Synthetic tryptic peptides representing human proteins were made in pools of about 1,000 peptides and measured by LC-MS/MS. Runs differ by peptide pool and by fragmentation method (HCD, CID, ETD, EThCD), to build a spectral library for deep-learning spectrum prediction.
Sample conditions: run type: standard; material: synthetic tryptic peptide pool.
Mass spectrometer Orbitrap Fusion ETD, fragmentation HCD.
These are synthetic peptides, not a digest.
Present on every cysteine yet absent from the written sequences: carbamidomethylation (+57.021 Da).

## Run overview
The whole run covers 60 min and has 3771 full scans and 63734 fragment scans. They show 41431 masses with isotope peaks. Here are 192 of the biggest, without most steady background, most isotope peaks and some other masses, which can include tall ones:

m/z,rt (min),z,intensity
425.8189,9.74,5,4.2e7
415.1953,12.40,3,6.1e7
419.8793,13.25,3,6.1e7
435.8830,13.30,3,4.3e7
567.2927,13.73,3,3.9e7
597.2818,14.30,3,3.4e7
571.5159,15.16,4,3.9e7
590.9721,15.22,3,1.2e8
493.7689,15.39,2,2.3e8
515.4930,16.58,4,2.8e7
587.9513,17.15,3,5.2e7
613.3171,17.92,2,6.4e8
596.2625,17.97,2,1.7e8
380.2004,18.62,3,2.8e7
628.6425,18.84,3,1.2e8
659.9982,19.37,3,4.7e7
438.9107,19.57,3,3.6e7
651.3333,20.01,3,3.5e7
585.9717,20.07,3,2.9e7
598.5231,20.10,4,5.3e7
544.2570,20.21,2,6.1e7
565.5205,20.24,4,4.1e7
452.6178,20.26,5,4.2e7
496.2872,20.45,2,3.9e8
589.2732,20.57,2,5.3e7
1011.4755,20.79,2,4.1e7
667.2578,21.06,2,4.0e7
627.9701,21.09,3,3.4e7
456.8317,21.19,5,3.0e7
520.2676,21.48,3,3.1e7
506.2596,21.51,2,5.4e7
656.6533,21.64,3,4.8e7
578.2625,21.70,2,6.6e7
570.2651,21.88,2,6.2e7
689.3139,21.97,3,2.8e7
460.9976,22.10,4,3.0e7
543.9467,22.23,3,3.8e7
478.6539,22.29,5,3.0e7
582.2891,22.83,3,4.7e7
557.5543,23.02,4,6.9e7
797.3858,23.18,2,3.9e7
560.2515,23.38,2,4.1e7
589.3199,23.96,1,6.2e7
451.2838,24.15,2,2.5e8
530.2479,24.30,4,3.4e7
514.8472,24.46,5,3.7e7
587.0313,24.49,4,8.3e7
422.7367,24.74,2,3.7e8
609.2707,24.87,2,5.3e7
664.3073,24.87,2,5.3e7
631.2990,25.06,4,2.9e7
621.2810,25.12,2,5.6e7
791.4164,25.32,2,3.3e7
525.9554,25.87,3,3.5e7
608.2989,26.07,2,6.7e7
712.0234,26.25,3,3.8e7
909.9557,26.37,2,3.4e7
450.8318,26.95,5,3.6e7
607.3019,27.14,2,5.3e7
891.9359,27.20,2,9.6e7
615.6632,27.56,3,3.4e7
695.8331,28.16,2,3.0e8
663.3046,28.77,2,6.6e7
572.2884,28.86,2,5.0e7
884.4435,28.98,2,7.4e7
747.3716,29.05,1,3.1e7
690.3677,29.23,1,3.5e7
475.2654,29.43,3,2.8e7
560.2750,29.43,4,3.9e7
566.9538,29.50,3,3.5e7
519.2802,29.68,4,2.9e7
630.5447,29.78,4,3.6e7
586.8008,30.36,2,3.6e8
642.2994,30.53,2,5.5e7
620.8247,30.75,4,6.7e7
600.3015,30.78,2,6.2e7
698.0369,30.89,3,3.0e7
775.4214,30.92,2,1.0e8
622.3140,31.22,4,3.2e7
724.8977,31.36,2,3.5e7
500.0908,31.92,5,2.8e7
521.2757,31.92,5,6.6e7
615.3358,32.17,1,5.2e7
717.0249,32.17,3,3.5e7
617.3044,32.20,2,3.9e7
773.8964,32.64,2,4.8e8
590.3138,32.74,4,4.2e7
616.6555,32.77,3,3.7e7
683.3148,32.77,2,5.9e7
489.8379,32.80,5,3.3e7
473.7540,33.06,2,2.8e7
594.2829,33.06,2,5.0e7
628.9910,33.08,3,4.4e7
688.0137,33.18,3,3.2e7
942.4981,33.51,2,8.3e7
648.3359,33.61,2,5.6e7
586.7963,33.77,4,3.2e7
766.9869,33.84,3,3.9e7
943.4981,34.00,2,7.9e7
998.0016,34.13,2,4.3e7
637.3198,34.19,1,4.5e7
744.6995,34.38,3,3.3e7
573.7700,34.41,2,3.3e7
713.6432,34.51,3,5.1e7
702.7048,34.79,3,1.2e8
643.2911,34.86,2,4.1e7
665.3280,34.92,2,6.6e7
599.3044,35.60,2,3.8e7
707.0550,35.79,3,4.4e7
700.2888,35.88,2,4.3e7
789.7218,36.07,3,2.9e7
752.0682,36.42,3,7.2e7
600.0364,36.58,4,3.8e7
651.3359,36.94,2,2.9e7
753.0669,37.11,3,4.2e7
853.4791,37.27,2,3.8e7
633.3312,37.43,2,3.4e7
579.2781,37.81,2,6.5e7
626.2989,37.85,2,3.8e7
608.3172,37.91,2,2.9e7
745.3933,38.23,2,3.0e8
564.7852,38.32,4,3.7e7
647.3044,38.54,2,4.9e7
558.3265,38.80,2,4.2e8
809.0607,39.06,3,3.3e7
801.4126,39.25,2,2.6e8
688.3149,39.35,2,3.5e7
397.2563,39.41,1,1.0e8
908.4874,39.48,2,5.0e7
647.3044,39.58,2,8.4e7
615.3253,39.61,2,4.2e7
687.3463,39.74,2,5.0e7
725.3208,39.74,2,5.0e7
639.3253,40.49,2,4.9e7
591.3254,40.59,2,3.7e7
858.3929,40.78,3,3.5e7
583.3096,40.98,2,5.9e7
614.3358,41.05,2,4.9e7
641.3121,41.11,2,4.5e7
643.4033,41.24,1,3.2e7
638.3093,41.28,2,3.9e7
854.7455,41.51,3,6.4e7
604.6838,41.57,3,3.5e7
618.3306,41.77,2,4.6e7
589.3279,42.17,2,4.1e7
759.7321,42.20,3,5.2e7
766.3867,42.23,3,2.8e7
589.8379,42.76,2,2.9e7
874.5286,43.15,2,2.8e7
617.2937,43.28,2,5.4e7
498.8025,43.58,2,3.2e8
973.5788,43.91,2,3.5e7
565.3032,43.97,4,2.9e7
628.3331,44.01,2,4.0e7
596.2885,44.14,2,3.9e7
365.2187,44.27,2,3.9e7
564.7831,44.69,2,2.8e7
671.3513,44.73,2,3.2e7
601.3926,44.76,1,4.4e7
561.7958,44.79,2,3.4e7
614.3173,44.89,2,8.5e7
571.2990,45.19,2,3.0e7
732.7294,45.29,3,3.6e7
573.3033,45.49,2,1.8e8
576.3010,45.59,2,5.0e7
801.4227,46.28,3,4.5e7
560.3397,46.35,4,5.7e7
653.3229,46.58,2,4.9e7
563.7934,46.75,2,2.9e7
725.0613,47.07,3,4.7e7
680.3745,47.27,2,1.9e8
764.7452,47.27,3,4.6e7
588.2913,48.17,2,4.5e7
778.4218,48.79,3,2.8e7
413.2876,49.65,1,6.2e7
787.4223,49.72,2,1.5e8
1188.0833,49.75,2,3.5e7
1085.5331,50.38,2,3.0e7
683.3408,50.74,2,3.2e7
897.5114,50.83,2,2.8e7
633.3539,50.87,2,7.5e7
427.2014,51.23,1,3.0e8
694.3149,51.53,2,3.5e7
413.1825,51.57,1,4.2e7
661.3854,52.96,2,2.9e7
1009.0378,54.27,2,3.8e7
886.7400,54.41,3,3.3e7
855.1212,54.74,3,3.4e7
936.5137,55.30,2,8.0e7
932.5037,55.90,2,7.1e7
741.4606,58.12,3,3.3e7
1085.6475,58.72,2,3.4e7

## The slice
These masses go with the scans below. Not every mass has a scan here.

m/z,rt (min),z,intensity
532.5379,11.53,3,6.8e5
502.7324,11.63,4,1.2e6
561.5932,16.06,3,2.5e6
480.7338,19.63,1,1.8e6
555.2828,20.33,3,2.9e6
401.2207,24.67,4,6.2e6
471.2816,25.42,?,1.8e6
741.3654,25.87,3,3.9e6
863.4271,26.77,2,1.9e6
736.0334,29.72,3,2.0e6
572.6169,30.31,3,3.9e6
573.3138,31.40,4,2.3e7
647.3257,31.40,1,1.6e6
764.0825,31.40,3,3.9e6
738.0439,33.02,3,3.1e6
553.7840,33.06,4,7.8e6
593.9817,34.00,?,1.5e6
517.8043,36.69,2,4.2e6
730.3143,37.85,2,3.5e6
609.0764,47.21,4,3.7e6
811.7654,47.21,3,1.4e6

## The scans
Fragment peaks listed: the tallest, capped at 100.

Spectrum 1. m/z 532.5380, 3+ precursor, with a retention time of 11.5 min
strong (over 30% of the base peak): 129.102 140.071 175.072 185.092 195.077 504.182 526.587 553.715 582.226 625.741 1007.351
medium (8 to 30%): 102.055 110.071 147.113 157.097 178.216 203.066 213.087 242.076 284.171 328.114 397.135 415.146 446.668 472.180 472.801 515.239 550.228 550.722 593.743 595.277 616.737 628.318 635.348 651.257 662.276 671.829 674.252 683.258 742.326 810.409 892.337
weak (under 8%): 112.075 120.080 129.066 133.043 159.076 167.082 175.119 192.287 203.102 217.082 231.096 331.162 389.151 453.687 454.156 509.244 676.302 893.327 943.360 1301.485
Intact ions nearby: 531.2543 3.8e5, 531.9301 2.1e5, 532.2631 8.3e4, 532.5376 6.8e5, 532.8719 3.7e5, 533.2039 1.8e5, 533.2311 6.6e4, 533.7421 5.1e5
Candidate: ETDSGVDDDM[Oxidation]ACHK, very strong
Fragment matches:
504.182	y8++
625.741	y11++
582.226	y10++
1007.351	y8
129.102	y1-H2O
553.715	y9++
175.072	int DS-CO
110.071	imm. H
683.258	y12++
213.087	b2-H2O
147.113	y1
515.239	y4
550.228	y10-CH4SO++
593.743	y11-CH4SO++
674.252	y12-H2O++
651.257	y12-CH4SO++
157.097	int GV
892.337	y7
472.180	y8-CH4SO++
102.055	a1
203.066	int DS
328.114	b3-H2O
662.276	y5
616.737	y11-H2O++
446.668	y7++
415.146	b4-H2O
284.171	y2
550.722	y10-CH4SO++ M+1
893.327	y7 M+1
943.360	y8-CH4SO
389.151	y6++
217.082	int TD
133.043	imm. C(cam)
231.096	b2
203.102	a2

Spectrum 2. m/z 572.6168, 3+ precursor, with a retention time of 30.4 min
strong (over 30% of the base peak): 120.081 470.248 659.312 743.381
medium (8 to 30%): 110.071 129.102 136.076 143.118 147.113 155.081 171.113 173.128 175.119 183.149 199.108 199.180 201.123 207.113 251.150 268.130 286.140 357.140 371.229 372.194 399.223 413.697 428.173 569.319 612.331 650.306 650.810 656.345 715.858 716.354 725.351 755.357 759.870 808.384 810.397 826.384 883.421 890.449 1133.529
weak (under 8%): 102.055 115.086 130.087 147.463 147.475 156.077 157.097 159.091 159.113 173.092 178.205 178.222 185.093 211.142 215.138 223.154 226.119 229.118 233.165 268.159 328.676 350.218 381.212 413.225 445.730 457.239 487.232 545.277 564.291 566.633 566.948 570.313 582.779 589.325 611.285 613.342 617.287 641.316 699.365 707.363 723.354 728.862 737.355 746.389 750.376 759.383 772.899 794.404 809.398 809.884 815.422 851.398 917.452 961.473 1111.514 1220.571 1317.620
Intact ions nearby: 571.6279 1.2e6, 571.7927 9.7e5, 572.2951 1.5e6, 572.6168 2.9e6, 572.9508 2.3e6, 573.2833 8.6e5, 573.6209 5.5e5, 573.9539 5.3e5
Candidate: PTSLPSGDAFSSVGTHR, very strong
Fragment matches:
659.312	y13++
743.381	y7
120.081	imm. F
470.248	y4
656.345	y6
755.357	b8
129.102	int VG-CO
201.123	int SL
826.384	b9
890.449	y8
110.071	imm. H
171.113	a2
569.319	y5
199.108	b2
268.130	b3-H2O
357.140	int PSGD
175.119	y1
399.223	b4
286.140	b3
650.810	y13-NH3++
716.354	y14++ M+1
372.194	y7++
715.858	y14++
371.229	a4
183.149	int LP-CO
1133.529	y11
650.306	y13-H2O++
808.384	b9-H2O
207.113	y3++
173.128	int SL-CO
428.173	int PSGDA
157.097	int VG
961.473	y9
211.142	int LP
737.355	b8-H2O
809.398	b9-H2O M+1
750.376	y15-H2O++
1220.571	y12
381.212	b4-H2O
185.093	int PS
809.884	y16++
413.225	y3
1317.620	y13
570.313	y5 M+1
328.676	y6++
445.730	y8++
566.948	precursor-NH3+++
759.383	y15++

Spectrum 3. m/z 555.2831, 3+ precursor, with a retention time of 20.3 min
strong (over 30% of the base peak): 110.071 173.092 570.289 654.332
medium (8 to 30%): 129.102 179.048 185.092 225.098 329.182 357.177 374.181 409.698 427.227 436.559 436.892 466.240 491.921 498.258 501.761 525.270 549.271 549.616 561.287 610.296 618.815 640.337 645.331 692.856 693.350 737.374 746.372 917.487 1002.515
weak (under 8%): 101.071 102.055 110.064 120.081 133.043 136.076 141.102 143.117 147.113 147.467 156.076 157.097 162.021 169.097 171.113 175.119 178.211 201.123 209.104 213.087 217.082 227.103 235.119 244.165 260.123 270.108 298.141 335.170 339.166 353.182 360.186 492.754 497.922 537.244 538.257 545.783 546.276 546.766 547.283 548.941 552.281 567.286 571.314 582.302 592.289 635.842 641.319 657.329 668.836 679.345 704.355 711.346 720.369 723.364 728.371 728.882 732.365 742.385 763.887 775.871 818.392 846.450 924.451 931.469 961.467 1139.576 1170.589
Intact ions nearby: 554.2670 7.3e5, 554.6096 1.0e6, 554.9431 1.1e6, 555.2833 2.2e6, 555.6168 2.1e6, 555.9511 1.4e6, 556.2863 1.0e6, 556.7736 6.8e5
Candidate: HSASNLHALAHPAPSPG, very strong
Fragment matches:
173.092	y2
110.071	imm. H
570.289	b11++
654.332	b13++
357.177	y4
610.296	b6
737.374	b15-H2O++
374.181	b7++
1002.515	b10
501.761	b10++
917.487	y10
549.616	precursor-NH3+++
225.098	b2
525.270	y6
618.815	b12++
645.331	b13-H2O++
746.372	b15++
409.698	b8++
549.271	precursor-H2O+++
185.092	int PS
561.287	b11-H2O++
466.240	b9++
353.182	int PAPS
260.123	y3
169.097	int PA
1139.576	b11
157.097	int PS-CO
141.102	int PA-CO
763.887	y16++
846.450	y9
931.469	b9
492.754	b10-H2O++
592.289	b6-H2O
235.119	int HP
582.302	a6
720.369	y15++
818.392	b8
209.104	int HA
339.166	y4-H2O

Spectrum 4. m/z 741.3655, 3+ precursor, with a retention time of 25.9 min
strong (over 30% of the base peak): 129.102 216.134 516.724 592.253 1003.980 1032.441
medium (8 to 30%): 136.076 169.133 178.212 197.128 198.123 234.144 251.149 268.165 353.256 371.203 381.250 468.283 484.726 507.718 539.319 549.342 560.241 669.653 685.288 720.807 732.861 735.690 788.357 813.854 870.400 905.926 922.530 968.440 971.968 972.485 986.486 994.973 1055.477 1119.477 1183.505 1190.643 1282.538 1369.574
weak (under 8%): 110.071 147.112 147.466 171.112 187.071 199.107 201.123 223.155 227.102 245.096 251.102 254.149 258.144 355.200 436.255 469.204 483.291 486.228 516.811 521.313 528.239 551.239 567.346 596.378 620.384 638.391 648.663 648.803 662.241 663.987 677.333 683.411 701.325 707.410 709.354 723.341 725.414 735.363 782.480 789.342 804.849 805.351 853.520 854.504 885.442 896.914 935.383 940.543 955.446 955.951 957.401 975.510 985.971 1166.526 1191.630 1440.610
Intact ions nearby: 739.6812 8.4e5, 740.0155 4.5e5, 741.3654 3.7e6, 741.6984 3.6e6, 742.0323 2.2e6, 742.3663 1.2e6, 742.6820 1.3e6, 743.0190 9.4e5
Candidate: SKPVAISVASYSPM[Oxidation]SSQDHSK, very strong
Fragment matches:
129.102	y1-H2O
516.724	y9++
1032.441	y9
1003.980	y19++
216.134	b2
136.076	imm. Y
1119.477	y10
268.165	int PVA
968.440	y9-CH4SO
669.653	y19+++
560.241	y10++
169.133	int PV-CO
905.926	y17++
381.250	int PVAI
813.854	y15++
788.357	y7
484.726	y9-CH4SO++
197.128	int PV
198.123	b2-H2O
972.485	y19-CH4SO++ M+1
922.530	b10-H2O
371.203	y3
1369.574	y12
994.973	b19++
1190.643	b12
1282.538	y11
1055.477	y10-CH4SO
507.718	y9-H2O++
685.288	y12++
234.144	y2
870.400	y16++
720.807	y13++
971.968	y19-CH4SO++
468.283	int PVAIS
735.690	precursor-NH3+++
1440.610	y13
955.951	y18++ M+1
701.325	y6
528.239	y10-CH4SO++
940.543	b10
896.914	y17-H2O++
596.378	b6
935.383	y8
735.363	precursor-H2O+++
486.228	y4
567.346	int PVAISV
853.520	b9
245.096	int PM[Oxidation]
199.107	b2-NH3
110.071	imm. H
955.446	y18++
985.971	b19-H2O++
258.144	int SVA
201.123	int IS
1191.630	b12 M+1
171.112	int VA
551.239	y10-H2O++
805.351	y15-NH3++
782.480	b8
804.849	y15-H2O++
483.291	b5
709.354	b14-NH3++
147.112	y1
251.102	int SY
469.204	y4-NH3
683.411	b7
662.241	int PM[Oxidation]SSQD

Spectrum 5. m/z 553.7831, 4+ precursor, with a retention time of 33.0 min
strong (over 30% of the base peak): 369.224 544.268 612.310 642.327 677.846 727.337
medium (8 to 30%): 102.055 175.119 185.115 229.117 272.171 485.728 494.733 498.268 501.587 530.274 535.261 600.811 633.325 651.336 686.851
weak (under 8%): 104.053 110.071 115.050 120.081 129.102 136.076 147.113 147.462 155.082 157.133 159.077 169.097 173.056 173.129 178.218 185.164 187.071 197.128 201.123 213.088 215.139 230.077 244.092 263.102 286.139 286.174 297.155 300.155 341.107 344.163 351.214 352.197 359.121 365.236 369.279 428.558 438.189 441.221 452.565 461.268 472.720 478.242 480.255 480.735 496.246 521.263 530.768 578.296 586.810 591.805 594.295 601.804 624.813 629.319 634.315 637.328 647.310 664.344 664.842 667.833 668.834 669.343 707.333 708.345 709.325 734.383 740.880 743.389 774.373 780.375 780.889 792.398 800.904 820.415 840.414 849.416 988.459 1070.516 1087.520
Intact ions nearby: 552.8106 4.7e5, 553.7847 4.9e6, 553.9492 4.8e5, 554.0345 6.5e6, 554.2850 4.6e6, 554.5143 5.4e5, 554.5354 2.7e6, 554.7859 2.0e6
Candidate: EQQNHHTLVLTALDGGEPPR, very strong
Fragment matches:
369.224	y3
642.327	b11-H2O++
677.846	b12-H2O++
727.337	y7
544.268	b9++
612.310	y6
600.811	b10++
686.851	b12++
651.336	b11++
535.261	b9-H2O++
175.119	y1
494.733	b8++
102.055	a1
185.115	y3++
272.171	y2
485.728	b8-H2O++
229.117	int LD
498.268	y4
110.071	imm. H
820.415	b15-H2O++
201.123	int LD-CO
1087.520	b9
709.325	y7-H2O
187.071	int GE
594.295	y6-H2O
591.805	b10-H2O++
230.077	int DGG
849.416	b16-NH3++
352.197	y3-NH3
286.139	int LDG
244.092	int GGE
743.389	b13++
115.050	int GG
438.189	b7++
800.904	b14++
840.414	y8
480.255	y4-H2O
197.128	int TL-H2O
300.155	int ALD
988.459	b8
351.214	y3-H2O
173.056	int DG
159.077	int GE-CO
359.121	int DGGE
734.383	b13-H2O++
215.139	int TL
792.398	b14-NH3++
286.174	int LTA

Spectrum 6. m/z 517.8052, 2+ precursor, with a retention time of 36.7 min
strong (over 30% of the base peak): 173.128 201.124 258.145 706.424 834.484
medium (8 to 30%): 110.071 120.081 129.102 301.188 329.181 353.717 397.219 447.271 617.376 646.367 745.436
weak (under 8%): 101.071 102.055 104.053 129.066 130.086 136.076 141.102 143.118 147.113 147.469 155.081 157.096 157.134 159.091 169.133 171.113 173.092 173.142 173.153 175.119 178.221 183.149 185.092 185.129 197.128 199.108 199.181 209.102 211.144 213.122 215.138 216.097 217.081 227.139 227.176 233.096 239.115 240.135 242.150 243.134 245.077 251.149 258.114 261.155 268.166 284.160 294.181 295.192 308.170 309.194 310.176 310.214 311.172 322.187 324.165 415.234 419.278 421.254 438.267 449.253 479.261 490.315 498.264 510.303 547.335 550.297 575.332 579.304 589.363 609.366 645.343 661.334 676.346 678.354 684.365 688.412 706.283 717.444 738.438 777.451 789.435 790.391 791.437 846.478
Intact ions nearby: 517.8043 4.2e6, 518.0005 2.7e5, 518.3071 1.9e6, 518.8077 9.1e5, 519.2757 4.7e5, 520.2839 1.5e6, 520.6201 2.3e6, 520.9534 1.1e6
Candidate: SLGAPVLHAVA, very strong
Fragment matches:
173.128	a2
258.145	b3
706.424	y7
201.124	b2
834.484	y9
617.376	int PVLHAV
397.219	y4
301.188	a4
110.071	imm. H
353.717	y7++
329.181	b4
447.271	int PVLH
510.303	y5
251.149	int LH
209.102	int HA
171.113	y2-H2O
242.150	y3-H2O
322.187	int LHA
101.071	int GA-CO
197.128	int PV
240.135	b3-H2O
311.172	b4-H2O
129.066	int GA
846.478	b9
308.170	int HAV
421.254	int VLHA
169.133	int PV-CO
310.214	int PVL
268.166	int APV
609.366	y6

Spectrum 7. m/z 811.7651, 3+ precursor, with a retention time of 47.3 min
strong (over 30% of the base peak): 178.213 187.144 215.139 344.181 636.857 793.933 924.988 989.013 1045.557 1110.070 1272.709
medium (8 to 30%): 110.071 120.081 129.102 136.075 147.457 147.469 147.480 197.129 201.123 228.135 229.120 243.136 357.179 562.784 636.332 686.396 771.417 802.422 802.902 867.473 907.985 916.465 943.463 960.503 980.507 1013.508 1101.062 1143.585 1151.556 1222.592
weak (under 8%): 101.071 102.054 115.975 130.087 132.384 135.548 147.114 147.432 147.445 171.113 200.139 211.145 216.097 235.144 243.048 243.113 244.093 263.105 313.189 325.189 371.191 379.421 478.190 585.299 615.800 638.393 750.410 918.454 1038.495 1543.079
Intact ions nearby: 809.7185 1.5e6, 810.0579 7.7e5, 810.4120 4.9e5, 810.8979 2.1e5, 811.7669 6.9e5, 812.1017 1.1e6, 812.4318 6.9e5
Candidate: TLELGADFSQVPSVDHVLHQLK, very strong
Fragment matches:
1272.709	y11
187.144	a2
989.013	y18++
215.139	b2
344.181	b3
1045.557	y19++
636.857	y11++
793.933	y14++
1110.070	y20++
924.988	y16++
867.473	y15++
120.081	imm. F
1143.585	b11-H2O
1101.062	y20-H2O++
686.396	y12++
980.507	y18-NH3++
960.503	y17++
357.179	int LGAD
228.135	int QV
110.071	imm. H
129.102	y1-H2O
243.136	int LE
197.129	b2-H2O
200.139	int QV-CO
478.190	int DFSQ
171.113	int LG
750.410	y13++
638.393	y5
244.093	int GAD
147.114	y1
371.191	int ELGA
325.189	int QVP
102.054	imm. E
101.071	imm. Q
216.097	int SQ
263.105	int DF
130.087	y1-NH3

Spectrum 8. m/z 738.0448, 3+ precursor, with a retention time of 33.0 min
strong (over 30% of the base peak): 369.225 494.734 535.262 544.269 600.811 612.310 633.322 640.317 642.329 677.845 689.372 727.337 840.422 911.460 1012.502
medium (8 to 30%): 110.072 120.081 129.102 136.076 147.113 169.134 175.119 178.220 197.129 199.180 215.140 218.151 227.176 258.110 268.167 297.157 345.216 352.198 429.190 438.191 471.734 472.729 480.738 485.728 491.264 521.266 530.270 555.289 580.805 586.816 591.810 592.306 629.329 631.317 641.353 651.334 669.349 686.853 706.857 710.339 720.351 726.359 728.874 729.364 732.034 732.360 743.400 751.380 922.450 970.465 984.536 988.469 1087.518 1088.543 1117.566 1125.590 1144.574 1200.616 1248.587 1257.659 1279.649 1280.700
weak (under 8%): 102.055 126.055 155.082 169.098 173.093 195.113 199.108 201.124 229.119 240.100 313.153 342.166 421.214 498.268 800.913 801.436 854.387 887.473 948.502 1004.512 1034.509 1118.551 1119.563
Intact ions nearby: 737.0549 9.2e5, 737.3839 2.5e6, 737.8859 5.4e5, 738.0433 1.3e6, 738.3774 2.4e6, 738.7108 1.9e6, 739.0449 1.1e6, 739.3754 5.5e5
The same neutral mass as scan 5, at another charge and at about the same time. The peaks in common include that scan's b13++, b14++, y1, y3, y4, y6, y7 and y8.
Candidate: EQQNHHTLVLTALDGGEPPR, very strong
Fragment matches:
727.337	y7
642.329	b11-H2O++
544.269	b9++
612.310	y6
840.422	y8
369.225	y3
494.734	b8++
1012.502	y10
911.460	y9
677.845	b12-H2O++
600.811	b10++
535.262	b9-H2O++
485.728	b8-H2O++
1125.590	y11
686.853	b12++
732.360	precursor-NH3+++
438.191	b7++
555.289	y5
651.334	b11++
110.072	imm. H
352.198	y3-NH3
592.306	b10-H2O++ M+1
591.810	b10-H2O++
197.129	int TL-H2O
732.034	precursor-H2O+++
175.119	y1
988.469	b8
429.190	b7-H2O++
215.140	int TL
258.110	b2
922.450	b17++
1200.616	b10
743.400	b13++
800.913	b14++
498.268	y4
201.124	int LD-CO
102.055	a1
155.082	int TA-H2O
229.119	int LD
173.093	int TA
195.113	int PP
240.100	b2-H2O

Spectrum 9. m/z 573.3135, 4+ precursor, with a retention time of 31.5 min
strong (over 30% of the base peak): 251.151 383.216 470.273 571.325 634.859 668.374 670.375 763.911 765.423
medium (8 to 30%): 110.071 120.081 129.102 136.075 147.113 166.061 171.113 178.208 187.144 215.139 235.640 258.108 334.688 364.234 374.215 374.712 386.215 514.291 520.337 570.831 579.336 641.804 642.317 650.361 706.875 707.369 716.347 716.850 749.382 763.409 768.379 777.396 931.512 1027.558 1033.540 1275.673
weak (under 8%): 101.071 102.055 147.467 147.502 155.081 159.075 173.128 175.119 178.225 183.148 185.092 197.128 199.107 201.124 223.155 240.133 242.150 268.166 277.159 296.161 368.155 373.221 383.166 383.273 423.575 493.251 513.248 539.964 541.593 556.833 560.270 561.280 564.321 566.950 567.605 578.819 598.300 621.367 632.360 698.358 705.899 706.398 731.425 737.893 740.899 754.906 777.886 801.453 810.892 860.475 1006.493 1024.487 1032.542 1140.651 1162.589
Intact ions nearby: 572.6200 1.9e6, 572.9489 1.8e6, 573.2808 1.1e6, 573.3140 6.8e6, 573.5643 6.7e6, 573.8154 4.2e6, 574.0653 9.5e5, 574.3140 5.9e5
Candidate: IHLRPPSPEIQAADPPTPRPT, very strong
Fragment matches:
383.216	y7++
668.374	y6
634.859	b11++
670.375	b12++
251.151	b2
763.911	b14++ M+1
470.273	y4
765.423	y7
571.325	y5
570.831	b10++
763.409	b14++
514.291	b9++
374.215	y7-H2O++
334.688	y6++
110.071	imm. H
1027.558	b9
650.361	y6-H2O
235.640	y4++
520.337	b4
364.234	b3
258.108	int AAD
374.712	y7-NH3++
1140.651	b10
101.071	imm. Q
277.159	y5-H2O++
706.398	b13++ M+1
185.092	int PS
860.475	b16++
199.107	y2-H2O
705.899	b13++
754.906	b14-NH3++
242.150	int IQ
102.055	y1-H2O
296.161	int PPT
223.155	a2
423.575	b11+++
373.221	y3

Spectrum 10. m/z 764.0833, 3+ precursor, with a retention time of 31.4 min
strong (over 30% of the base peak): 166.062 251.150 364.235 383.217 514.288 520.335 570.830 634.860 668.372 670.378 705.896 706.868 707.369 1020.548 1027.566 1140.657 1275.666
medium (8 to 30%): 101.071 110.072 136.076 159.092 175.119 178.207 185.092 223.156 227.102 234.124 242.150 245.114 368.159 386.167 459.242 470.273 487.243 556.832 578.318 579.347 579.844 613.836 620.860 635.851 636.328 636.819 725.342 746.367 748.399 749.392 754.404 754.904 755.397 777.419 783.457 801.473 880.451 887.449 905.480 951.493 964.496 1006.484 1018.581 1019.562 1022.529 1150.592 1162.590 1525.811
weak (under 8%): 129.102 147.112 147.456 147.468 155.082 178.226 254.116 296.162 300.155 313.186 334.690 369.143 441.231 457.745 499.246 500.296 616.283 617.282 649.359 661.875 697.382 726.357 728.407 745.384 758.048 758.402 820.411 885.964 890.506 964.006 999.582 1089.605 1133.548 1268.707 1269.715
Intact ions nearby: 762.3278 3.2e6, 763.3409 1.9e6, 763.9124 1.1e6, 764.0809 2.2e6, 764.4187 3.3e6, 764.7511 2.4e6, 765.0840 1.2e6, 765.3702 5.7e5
The same neutral mass as scan 9, at another charge and at about the same time. Shared peaks include that scan's b10++, b11++, b12++, b13++, y4, y6, y6++ and y7++.
Candidate: IHLRPPSPEIQAADPPTPRPT, very strong
Fragment matches:
383.217	y7++
251.150	b2
634.860	b11++
670.378	b12++
514.288	b9++
1027.566	b9
570.830	b10++
520.335	b4
1140.657	b10
668.372	y6
1020.548	y19++
364.235	b3
705.896	b13++
1022.529	y10
951.493	y9
470.273	y4
880.451	y8
755.397	b14-NH3++ M+1
801.473	b7
754.904	b14-NH3++
1525.811	b14
223.156	a2
386.167	int QAAD
110.072	imm. H
1150.592	y11
242.150	int IQ
101.071	imm. Q
964.496	y18++ M+1
754.404	b14-H2O++
227.102	int PE
783.457	b7-H2O
748.399	y7-NH3
185.092	int PS
1269.715	b11 M+1
296.162	int PPT
758.402	precursor-NH3+++
964.006	y18++
334.690	y6++
313.186	int IQA
1268.707	b11
999.582	a9
697.382	b13-NH3++
745.384	y14++

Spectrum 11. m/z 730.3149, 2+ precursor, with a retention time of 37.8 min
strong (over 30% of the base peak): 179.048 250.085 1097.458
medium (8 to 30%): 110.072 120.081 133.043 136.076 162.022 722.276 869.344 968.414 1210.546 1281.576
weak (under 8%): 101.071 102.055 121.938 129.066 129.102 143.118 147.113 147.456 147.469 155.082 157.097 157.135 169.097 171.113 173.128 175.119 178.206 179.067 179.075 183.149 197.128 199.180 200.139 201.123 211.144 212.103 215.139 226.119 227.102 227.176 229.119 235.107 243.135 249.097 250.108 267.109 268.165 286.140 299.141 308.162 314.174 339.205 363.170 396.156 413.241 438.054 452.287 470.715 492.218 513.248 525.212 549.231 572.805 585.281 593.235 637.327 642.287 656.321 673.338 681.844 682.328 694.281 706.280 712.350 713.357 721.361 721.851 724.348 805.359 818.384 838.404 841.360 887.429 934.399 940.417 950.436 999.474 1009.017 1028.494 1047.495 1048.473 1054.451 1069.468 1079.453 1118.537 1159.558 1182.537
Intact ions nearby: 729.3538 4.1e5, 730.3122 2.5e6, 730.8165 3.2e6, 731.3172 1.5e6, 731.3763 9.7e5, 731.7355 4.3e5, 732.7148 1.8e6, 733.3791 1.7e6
Candidate: YYEHEFVELAC, very strong
Fragment matches:
179.048	y1
250.085	y2
1097.458	b8
869.344	b6
968.414	b7
722.276	b5
1210.546	b9
133.043	imm. C(cam)
136.076	imm. Y
1281.576	b10
110.072	imm. H
120.081	imm. F
363.170	y3
940.417	a7
201.123	int VE-CO
593.235	b4
549.231	b8++
267.109	int EH
694.281	a5
102.055	imm. E
1069.468	a8
841.360	a6
1182.537	a9
229.119	int VE
215.139	int EL-CO
1079.453	b8-H2O
396.156	int EHE
243.135	int EL
314.174	int ELA
299.141	a2
513.248	int HEFV
413.241	int VELA
249.097	int EH-H2O

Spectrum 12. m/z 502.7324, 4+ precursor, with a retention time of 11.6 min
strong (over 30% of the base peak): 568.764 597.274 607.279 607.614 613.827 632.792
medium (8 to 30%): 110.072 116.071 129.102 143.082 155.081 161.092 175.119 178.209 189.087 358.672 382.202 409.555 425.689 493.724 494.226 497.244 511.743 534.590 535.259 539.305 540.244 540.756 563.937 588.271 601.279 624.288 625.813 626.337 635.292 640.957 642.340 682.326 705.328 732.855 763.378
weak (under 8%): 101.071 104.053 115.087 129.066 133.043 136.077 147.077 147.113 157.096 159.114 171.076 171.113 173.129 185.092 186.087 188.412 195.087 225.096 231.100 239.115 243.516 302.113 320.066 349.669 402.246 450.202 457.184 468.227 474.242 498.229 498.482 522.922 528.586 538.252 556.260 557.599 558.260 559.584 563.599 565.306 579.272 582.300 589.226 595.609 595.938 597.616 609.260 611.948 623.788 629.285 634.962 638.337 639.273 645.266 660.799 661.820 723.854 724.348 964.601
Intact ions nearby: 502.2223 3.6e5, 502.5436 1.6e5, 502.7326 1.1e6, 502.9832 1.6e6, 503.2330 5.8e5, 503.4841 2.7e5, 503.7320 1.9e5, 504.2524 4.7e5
Candidate: STMSHTVAGGGSGDHSHQVR, very strong
Fragment matches:
597.274	y12++
632.792	y13++
607.614	y18+++ M+1
607.279	y18+++
568.764	y11++
189.087	b2
161.092	a2
732.855	y15++
682.326	y14++
110.072	imm. H
640.957	y19+++
534.590	y16+++
382.202	y6++
626.337	y5
494.226	b11++ M+1
588.271	y12-H2O++
511.743	y9++
493.724	b11++
539.305	y4
175.119	y1
468.227	y8++
402.246	y3
645.266	b6
498.482	precursor-H2O++++ M+1
129.066	int AG
498.229	precursor-H2O++++
563.599	y17+++
457.184	int TMSH
623.788	y13-H2O++
225.096	int SH
239.115	int HT
104.053	imm. M
171.076	b2-H2O
171.113	int VA
186.087	int AGG
101.071	imm. Q

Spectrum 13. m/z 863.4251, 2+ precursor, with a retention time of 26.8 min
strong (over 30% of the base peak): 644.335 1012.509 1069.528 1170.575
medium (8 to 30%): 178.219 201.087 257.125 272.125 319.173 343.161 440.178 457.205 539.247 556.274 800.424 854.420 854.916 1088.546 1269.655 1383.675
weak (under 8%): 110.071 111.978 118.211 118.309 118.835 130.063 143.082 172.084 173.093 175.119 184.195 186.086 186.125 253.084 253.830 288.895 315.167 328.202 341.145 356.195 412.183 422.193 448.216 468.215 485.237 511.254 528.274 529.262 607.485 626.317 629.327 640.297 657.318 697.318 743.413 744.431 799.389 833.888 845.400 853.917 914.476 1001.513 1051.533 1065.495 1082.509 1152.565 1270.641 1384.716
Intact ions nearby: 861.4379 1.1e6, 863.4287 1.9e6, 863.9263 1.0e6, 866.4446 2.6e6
Candidate: AEAANVTGPDGVPVEGSR, very strong
Fragment matches:
1170.575	y12
644.335	y6
1069.528	y11
1012.509	y10
800.424	y8
556.274	b6
1269.655	y13
272.125	b3
539.247	b6-NH3
319.173	y3
1383.675	y14
854.916	precursor-NH3++
343.161	b4
457.205	b5
854.420	precursor-H2O++
440.178	b5-NH3
201.087	b2
257.125	int AAN
640.297	b7-NH3
356.195	int AANV
657.318	b7
697.318	b8-NH3
1082.509	b12
315.167	a4
1065.495	b12-NH3
175.119	y1
528.274	a6
1270.641	y13 M+1
743.413	y7
448.216	y4
1152.565	y12-H2O
629.327	a7
173.093	a2
186.086	int AN
143.082	int AA

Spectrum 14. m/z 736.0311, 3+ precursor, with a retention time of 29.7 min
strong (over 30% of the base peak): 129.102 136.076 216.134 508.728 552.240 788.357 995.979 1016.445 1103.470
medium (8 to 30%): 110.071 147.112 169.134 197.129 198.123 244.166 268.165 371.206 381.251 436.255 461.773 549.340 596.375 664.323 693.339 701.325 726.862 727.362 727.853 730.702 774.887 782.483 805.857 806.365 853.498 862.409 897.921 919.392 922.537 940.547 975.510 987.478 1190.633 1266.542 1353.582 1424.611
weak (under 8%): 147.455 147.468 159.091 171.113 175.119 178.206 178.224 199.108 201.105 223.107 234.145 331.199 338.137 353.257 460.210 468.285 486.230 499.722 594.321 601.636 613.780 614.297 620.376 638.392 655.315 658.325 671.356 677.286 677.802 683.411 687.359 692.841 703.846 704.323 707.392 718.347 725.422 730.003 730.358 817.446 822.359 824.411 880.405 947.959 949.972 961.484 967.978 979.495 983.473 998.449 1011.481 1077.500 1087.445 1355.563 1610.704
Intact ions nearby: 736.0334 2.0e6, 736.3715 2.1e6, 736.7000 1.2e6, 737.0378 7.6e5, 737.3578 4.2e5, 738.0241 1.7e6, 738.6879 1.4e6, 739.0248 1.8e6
Compared with scan 4, the neutral mass is about 16.00 Da lighter. Shared peaks include scan 4's b10, b12, y1, y2, y3, y4, y6 and y7. Moved by the same mass, divided by the ion's charge: scan 4's y8 to 919.392, y9 to 1016.445, y9++ to 508.728, y10 to 1103.470, y10++ to 552.240.
Candidate: SKPVAISVASYSPMSSQDHSK, very strong
Fragment matches:
129.102	y1-H2O
1016.445	y9
508.728	y9++
216.134	b2
995.979	y19++
136.076	imm. Y
1103.470	y10
788.357	y7
552.240	y10++
268.165	int PVA
381.251	int PVAI
169.134	int PV-CO
664.323	y19+++
1353.582	y12
919.392	y8
197.129	int PV
922.537	b10-H2O
940.547	b10
853.498	b9
701.325	y6
1266.542	y11
1424.611	y13
897.921	y17++
1190.633	b12
862.409	y16++
806.365	y15++ M+1
371.206	y3
461.773	b10-H2O++
805.857	y15++
596.375	b6
782.483	b8
110.071	imm. H
198.123	b2-H2O
147.112	y1
987.478	y19-NH3++
234.145	y2
199.108	b2-NH3
998.449	y9-H2O
499.722	y9-H2O++
468.285	int PVAIS
1610.704	y15
338.137	int SYS
677.286	y12++
486.230	y4
171.113	int VA
614.297	y5
730.358	precursor-NH3+++
460.210	y8++
683.411	b7

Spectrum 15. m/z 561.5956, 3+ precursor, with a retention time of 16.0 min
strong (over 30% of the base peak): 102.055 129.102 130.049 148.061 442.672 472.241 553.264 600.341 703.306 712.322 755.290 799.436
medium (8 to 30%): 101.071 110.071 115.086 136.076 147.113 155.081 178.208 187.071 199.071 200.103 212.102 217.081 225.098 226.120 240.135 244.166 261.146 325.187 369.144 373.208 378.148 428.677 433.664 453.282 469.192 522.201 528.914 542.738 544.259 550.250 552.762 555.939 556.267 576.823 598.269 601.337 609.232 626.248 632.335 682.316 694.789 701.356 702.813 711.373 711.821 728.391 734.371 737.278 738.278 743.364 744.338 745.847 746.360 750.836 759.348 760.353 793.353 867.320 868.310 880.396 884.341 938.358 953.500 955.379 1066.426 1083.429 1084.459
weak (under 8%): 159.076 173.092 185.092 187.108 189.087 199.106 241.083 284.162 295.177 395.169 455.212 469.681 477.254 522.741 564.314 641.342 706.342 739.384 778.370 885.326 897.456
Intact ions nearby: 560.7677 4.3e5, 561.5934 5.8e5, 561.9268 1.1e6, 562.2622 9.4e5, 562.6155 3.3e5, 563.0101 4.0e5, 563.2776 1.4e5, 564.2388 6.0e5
Candidate: QEHSGSEEAQKPNLE, very strong
Fragment matches:
148.061	y1
102.055	imm. E
600.341	y5
472.241	y4
799.436	y7
755.290	b7
703.306	b13-NH3++
130.049	y1-H2O
442.672	b8++
884.341	b8
325.187	int PNL
110.071	imm. H
711.373	y6-NH3
738.278	b7-NH3
728.391	y6
378.148	b7++
1083.429	b10
212.102	int PN
453.282	int KPNL
369.144	b7-H2O++
867.320	b8-NH3
702.813	b13-H2O++
101.071	a1
433.664	b8-H2O++
955.379	b9
609.232	b6-NH3
626.248	b6
200.103	int AQ
711.821	b13++
1066.426	b10-NH3
199.071	int SE-H2O
759.348	b14-H2O++
217.081	int SE
601.337	y5 M+1
469.192	b9-H2O++
868.310	b8-NH3 M+1
737.278	b7-H2O
225.098	int HS
938.358	b9-NH3
261.146	y2
522.201	b5-NH3
395.169	b3
189.087	b3-H2O++
241.083	b2-NH3
469.681	b9-NH3++
455.212	y4-NH3

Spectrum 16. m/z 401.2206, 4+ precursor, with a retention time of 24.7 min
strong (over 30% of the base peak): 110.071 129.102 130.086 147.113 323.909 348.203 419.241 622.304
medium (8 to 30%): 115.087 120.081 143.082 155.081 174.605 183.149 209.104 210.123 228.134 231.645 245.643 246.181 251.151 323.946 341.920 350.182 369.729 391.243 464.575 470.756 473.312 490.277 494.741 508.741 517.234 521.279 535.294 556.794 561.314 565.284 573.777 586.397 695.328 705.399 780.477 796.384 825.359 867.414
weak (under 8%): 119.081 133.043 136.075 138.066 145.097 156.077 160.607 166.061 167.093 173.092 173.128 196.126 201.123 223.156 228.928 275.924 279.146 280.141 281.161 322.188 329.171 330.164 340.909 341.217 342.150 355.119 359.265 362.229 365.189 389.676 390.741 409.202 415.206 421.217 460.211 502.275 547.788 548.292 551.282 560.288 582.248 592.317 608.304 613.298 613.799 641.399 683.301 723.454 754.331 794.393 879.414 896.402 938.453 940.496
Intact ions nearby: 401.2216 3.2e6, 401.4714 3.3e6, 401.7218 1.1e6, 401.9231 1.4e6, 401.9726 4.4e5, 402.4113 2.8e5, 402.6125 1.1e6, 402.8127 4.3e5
Candidate: PLHAAATCGHINLVK, very strong
Fragment matches:
110.071	imm. H
348.203	b3
147.113	y1
130.086	y1-NH3
129.102	y1-H2O
622.304	b12++
419.241	b4
508.741	b10++
521.279	y9++
490.277	b5
245.643	b5++
251.151	int LH
210.123	b4++
470.756	y8++
780.477	y7
246.181	y2
586.397	y5
473.312	y4
556.794	y10++
174.605	b3++
183.149	a2
565.284	b11++
561.314	b6
209.104	int HA
464.575	y13+++
155.081	int AT-H2O
228.134	int IN
115.087	int AA-CO
143.082	int AA
391.243	a4
133.043	imm. C(cam)
940.496	y8
415.206	b12+++
341.217	int INL
173.092	int AT
281.161	b6++
613.799	b12-H2O++ M+1
362.229	y6++
592.317	y11++
613.298	b12-H2O++
548.292	y10-H2O++ M+1
355.119	int CGH
359.265	y3
223.156	int LH-CO
723.454	y6
390.741	y7++
365.189	int HIN
547.788	y10-H2O++
322.188	int LHA
280.141	int HAA
502.275	y14+++
879.414	b9
145.097	int AT-CO

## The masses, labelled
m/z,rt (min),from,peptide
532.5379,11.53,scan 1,ETDSGVDDDM[Oxidation]ACHK
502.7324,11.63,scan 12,STMSHTVAGGGSGDHSHQVR
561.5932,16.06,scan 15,QEHSGSEEAQKPNLE
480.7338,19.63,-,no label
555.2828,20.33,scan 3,HSASNLHALAHPAPSPG
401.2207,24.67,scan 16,PLHAAATCGHINLVK
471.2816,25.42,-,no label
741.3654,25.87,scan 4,SKPVAISVASYSPM[Oxidation]SSQDHSK
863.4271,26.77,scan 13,AEAANVTGPDGVPVEGSR
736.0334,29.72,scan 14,SKPVAISVASYSPMSSQDHSK
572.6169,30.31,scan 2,PTSLPSGDAFSSVGTHR
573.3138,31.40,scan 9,IHLRPPSPEIQAADPPTPRPT
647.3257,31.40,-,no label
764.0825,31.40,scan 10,IHLRPPSPEIQAADPPTPRPT
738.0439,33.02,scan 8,EQQNHHTLVLTALDGGEPPR
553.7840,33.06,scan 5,EQQNHHTLVLTALDGGEPPR
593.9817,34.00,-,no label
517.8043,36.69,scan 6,SLGAPVLHAVA
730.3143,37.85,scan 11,YYEHEFVELAC
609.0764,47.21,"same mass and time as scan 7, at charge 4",TLELGADFSQVPSVDHVLHQLK
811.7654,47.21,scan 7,TLELGADFSQVPSVDHVLHQLK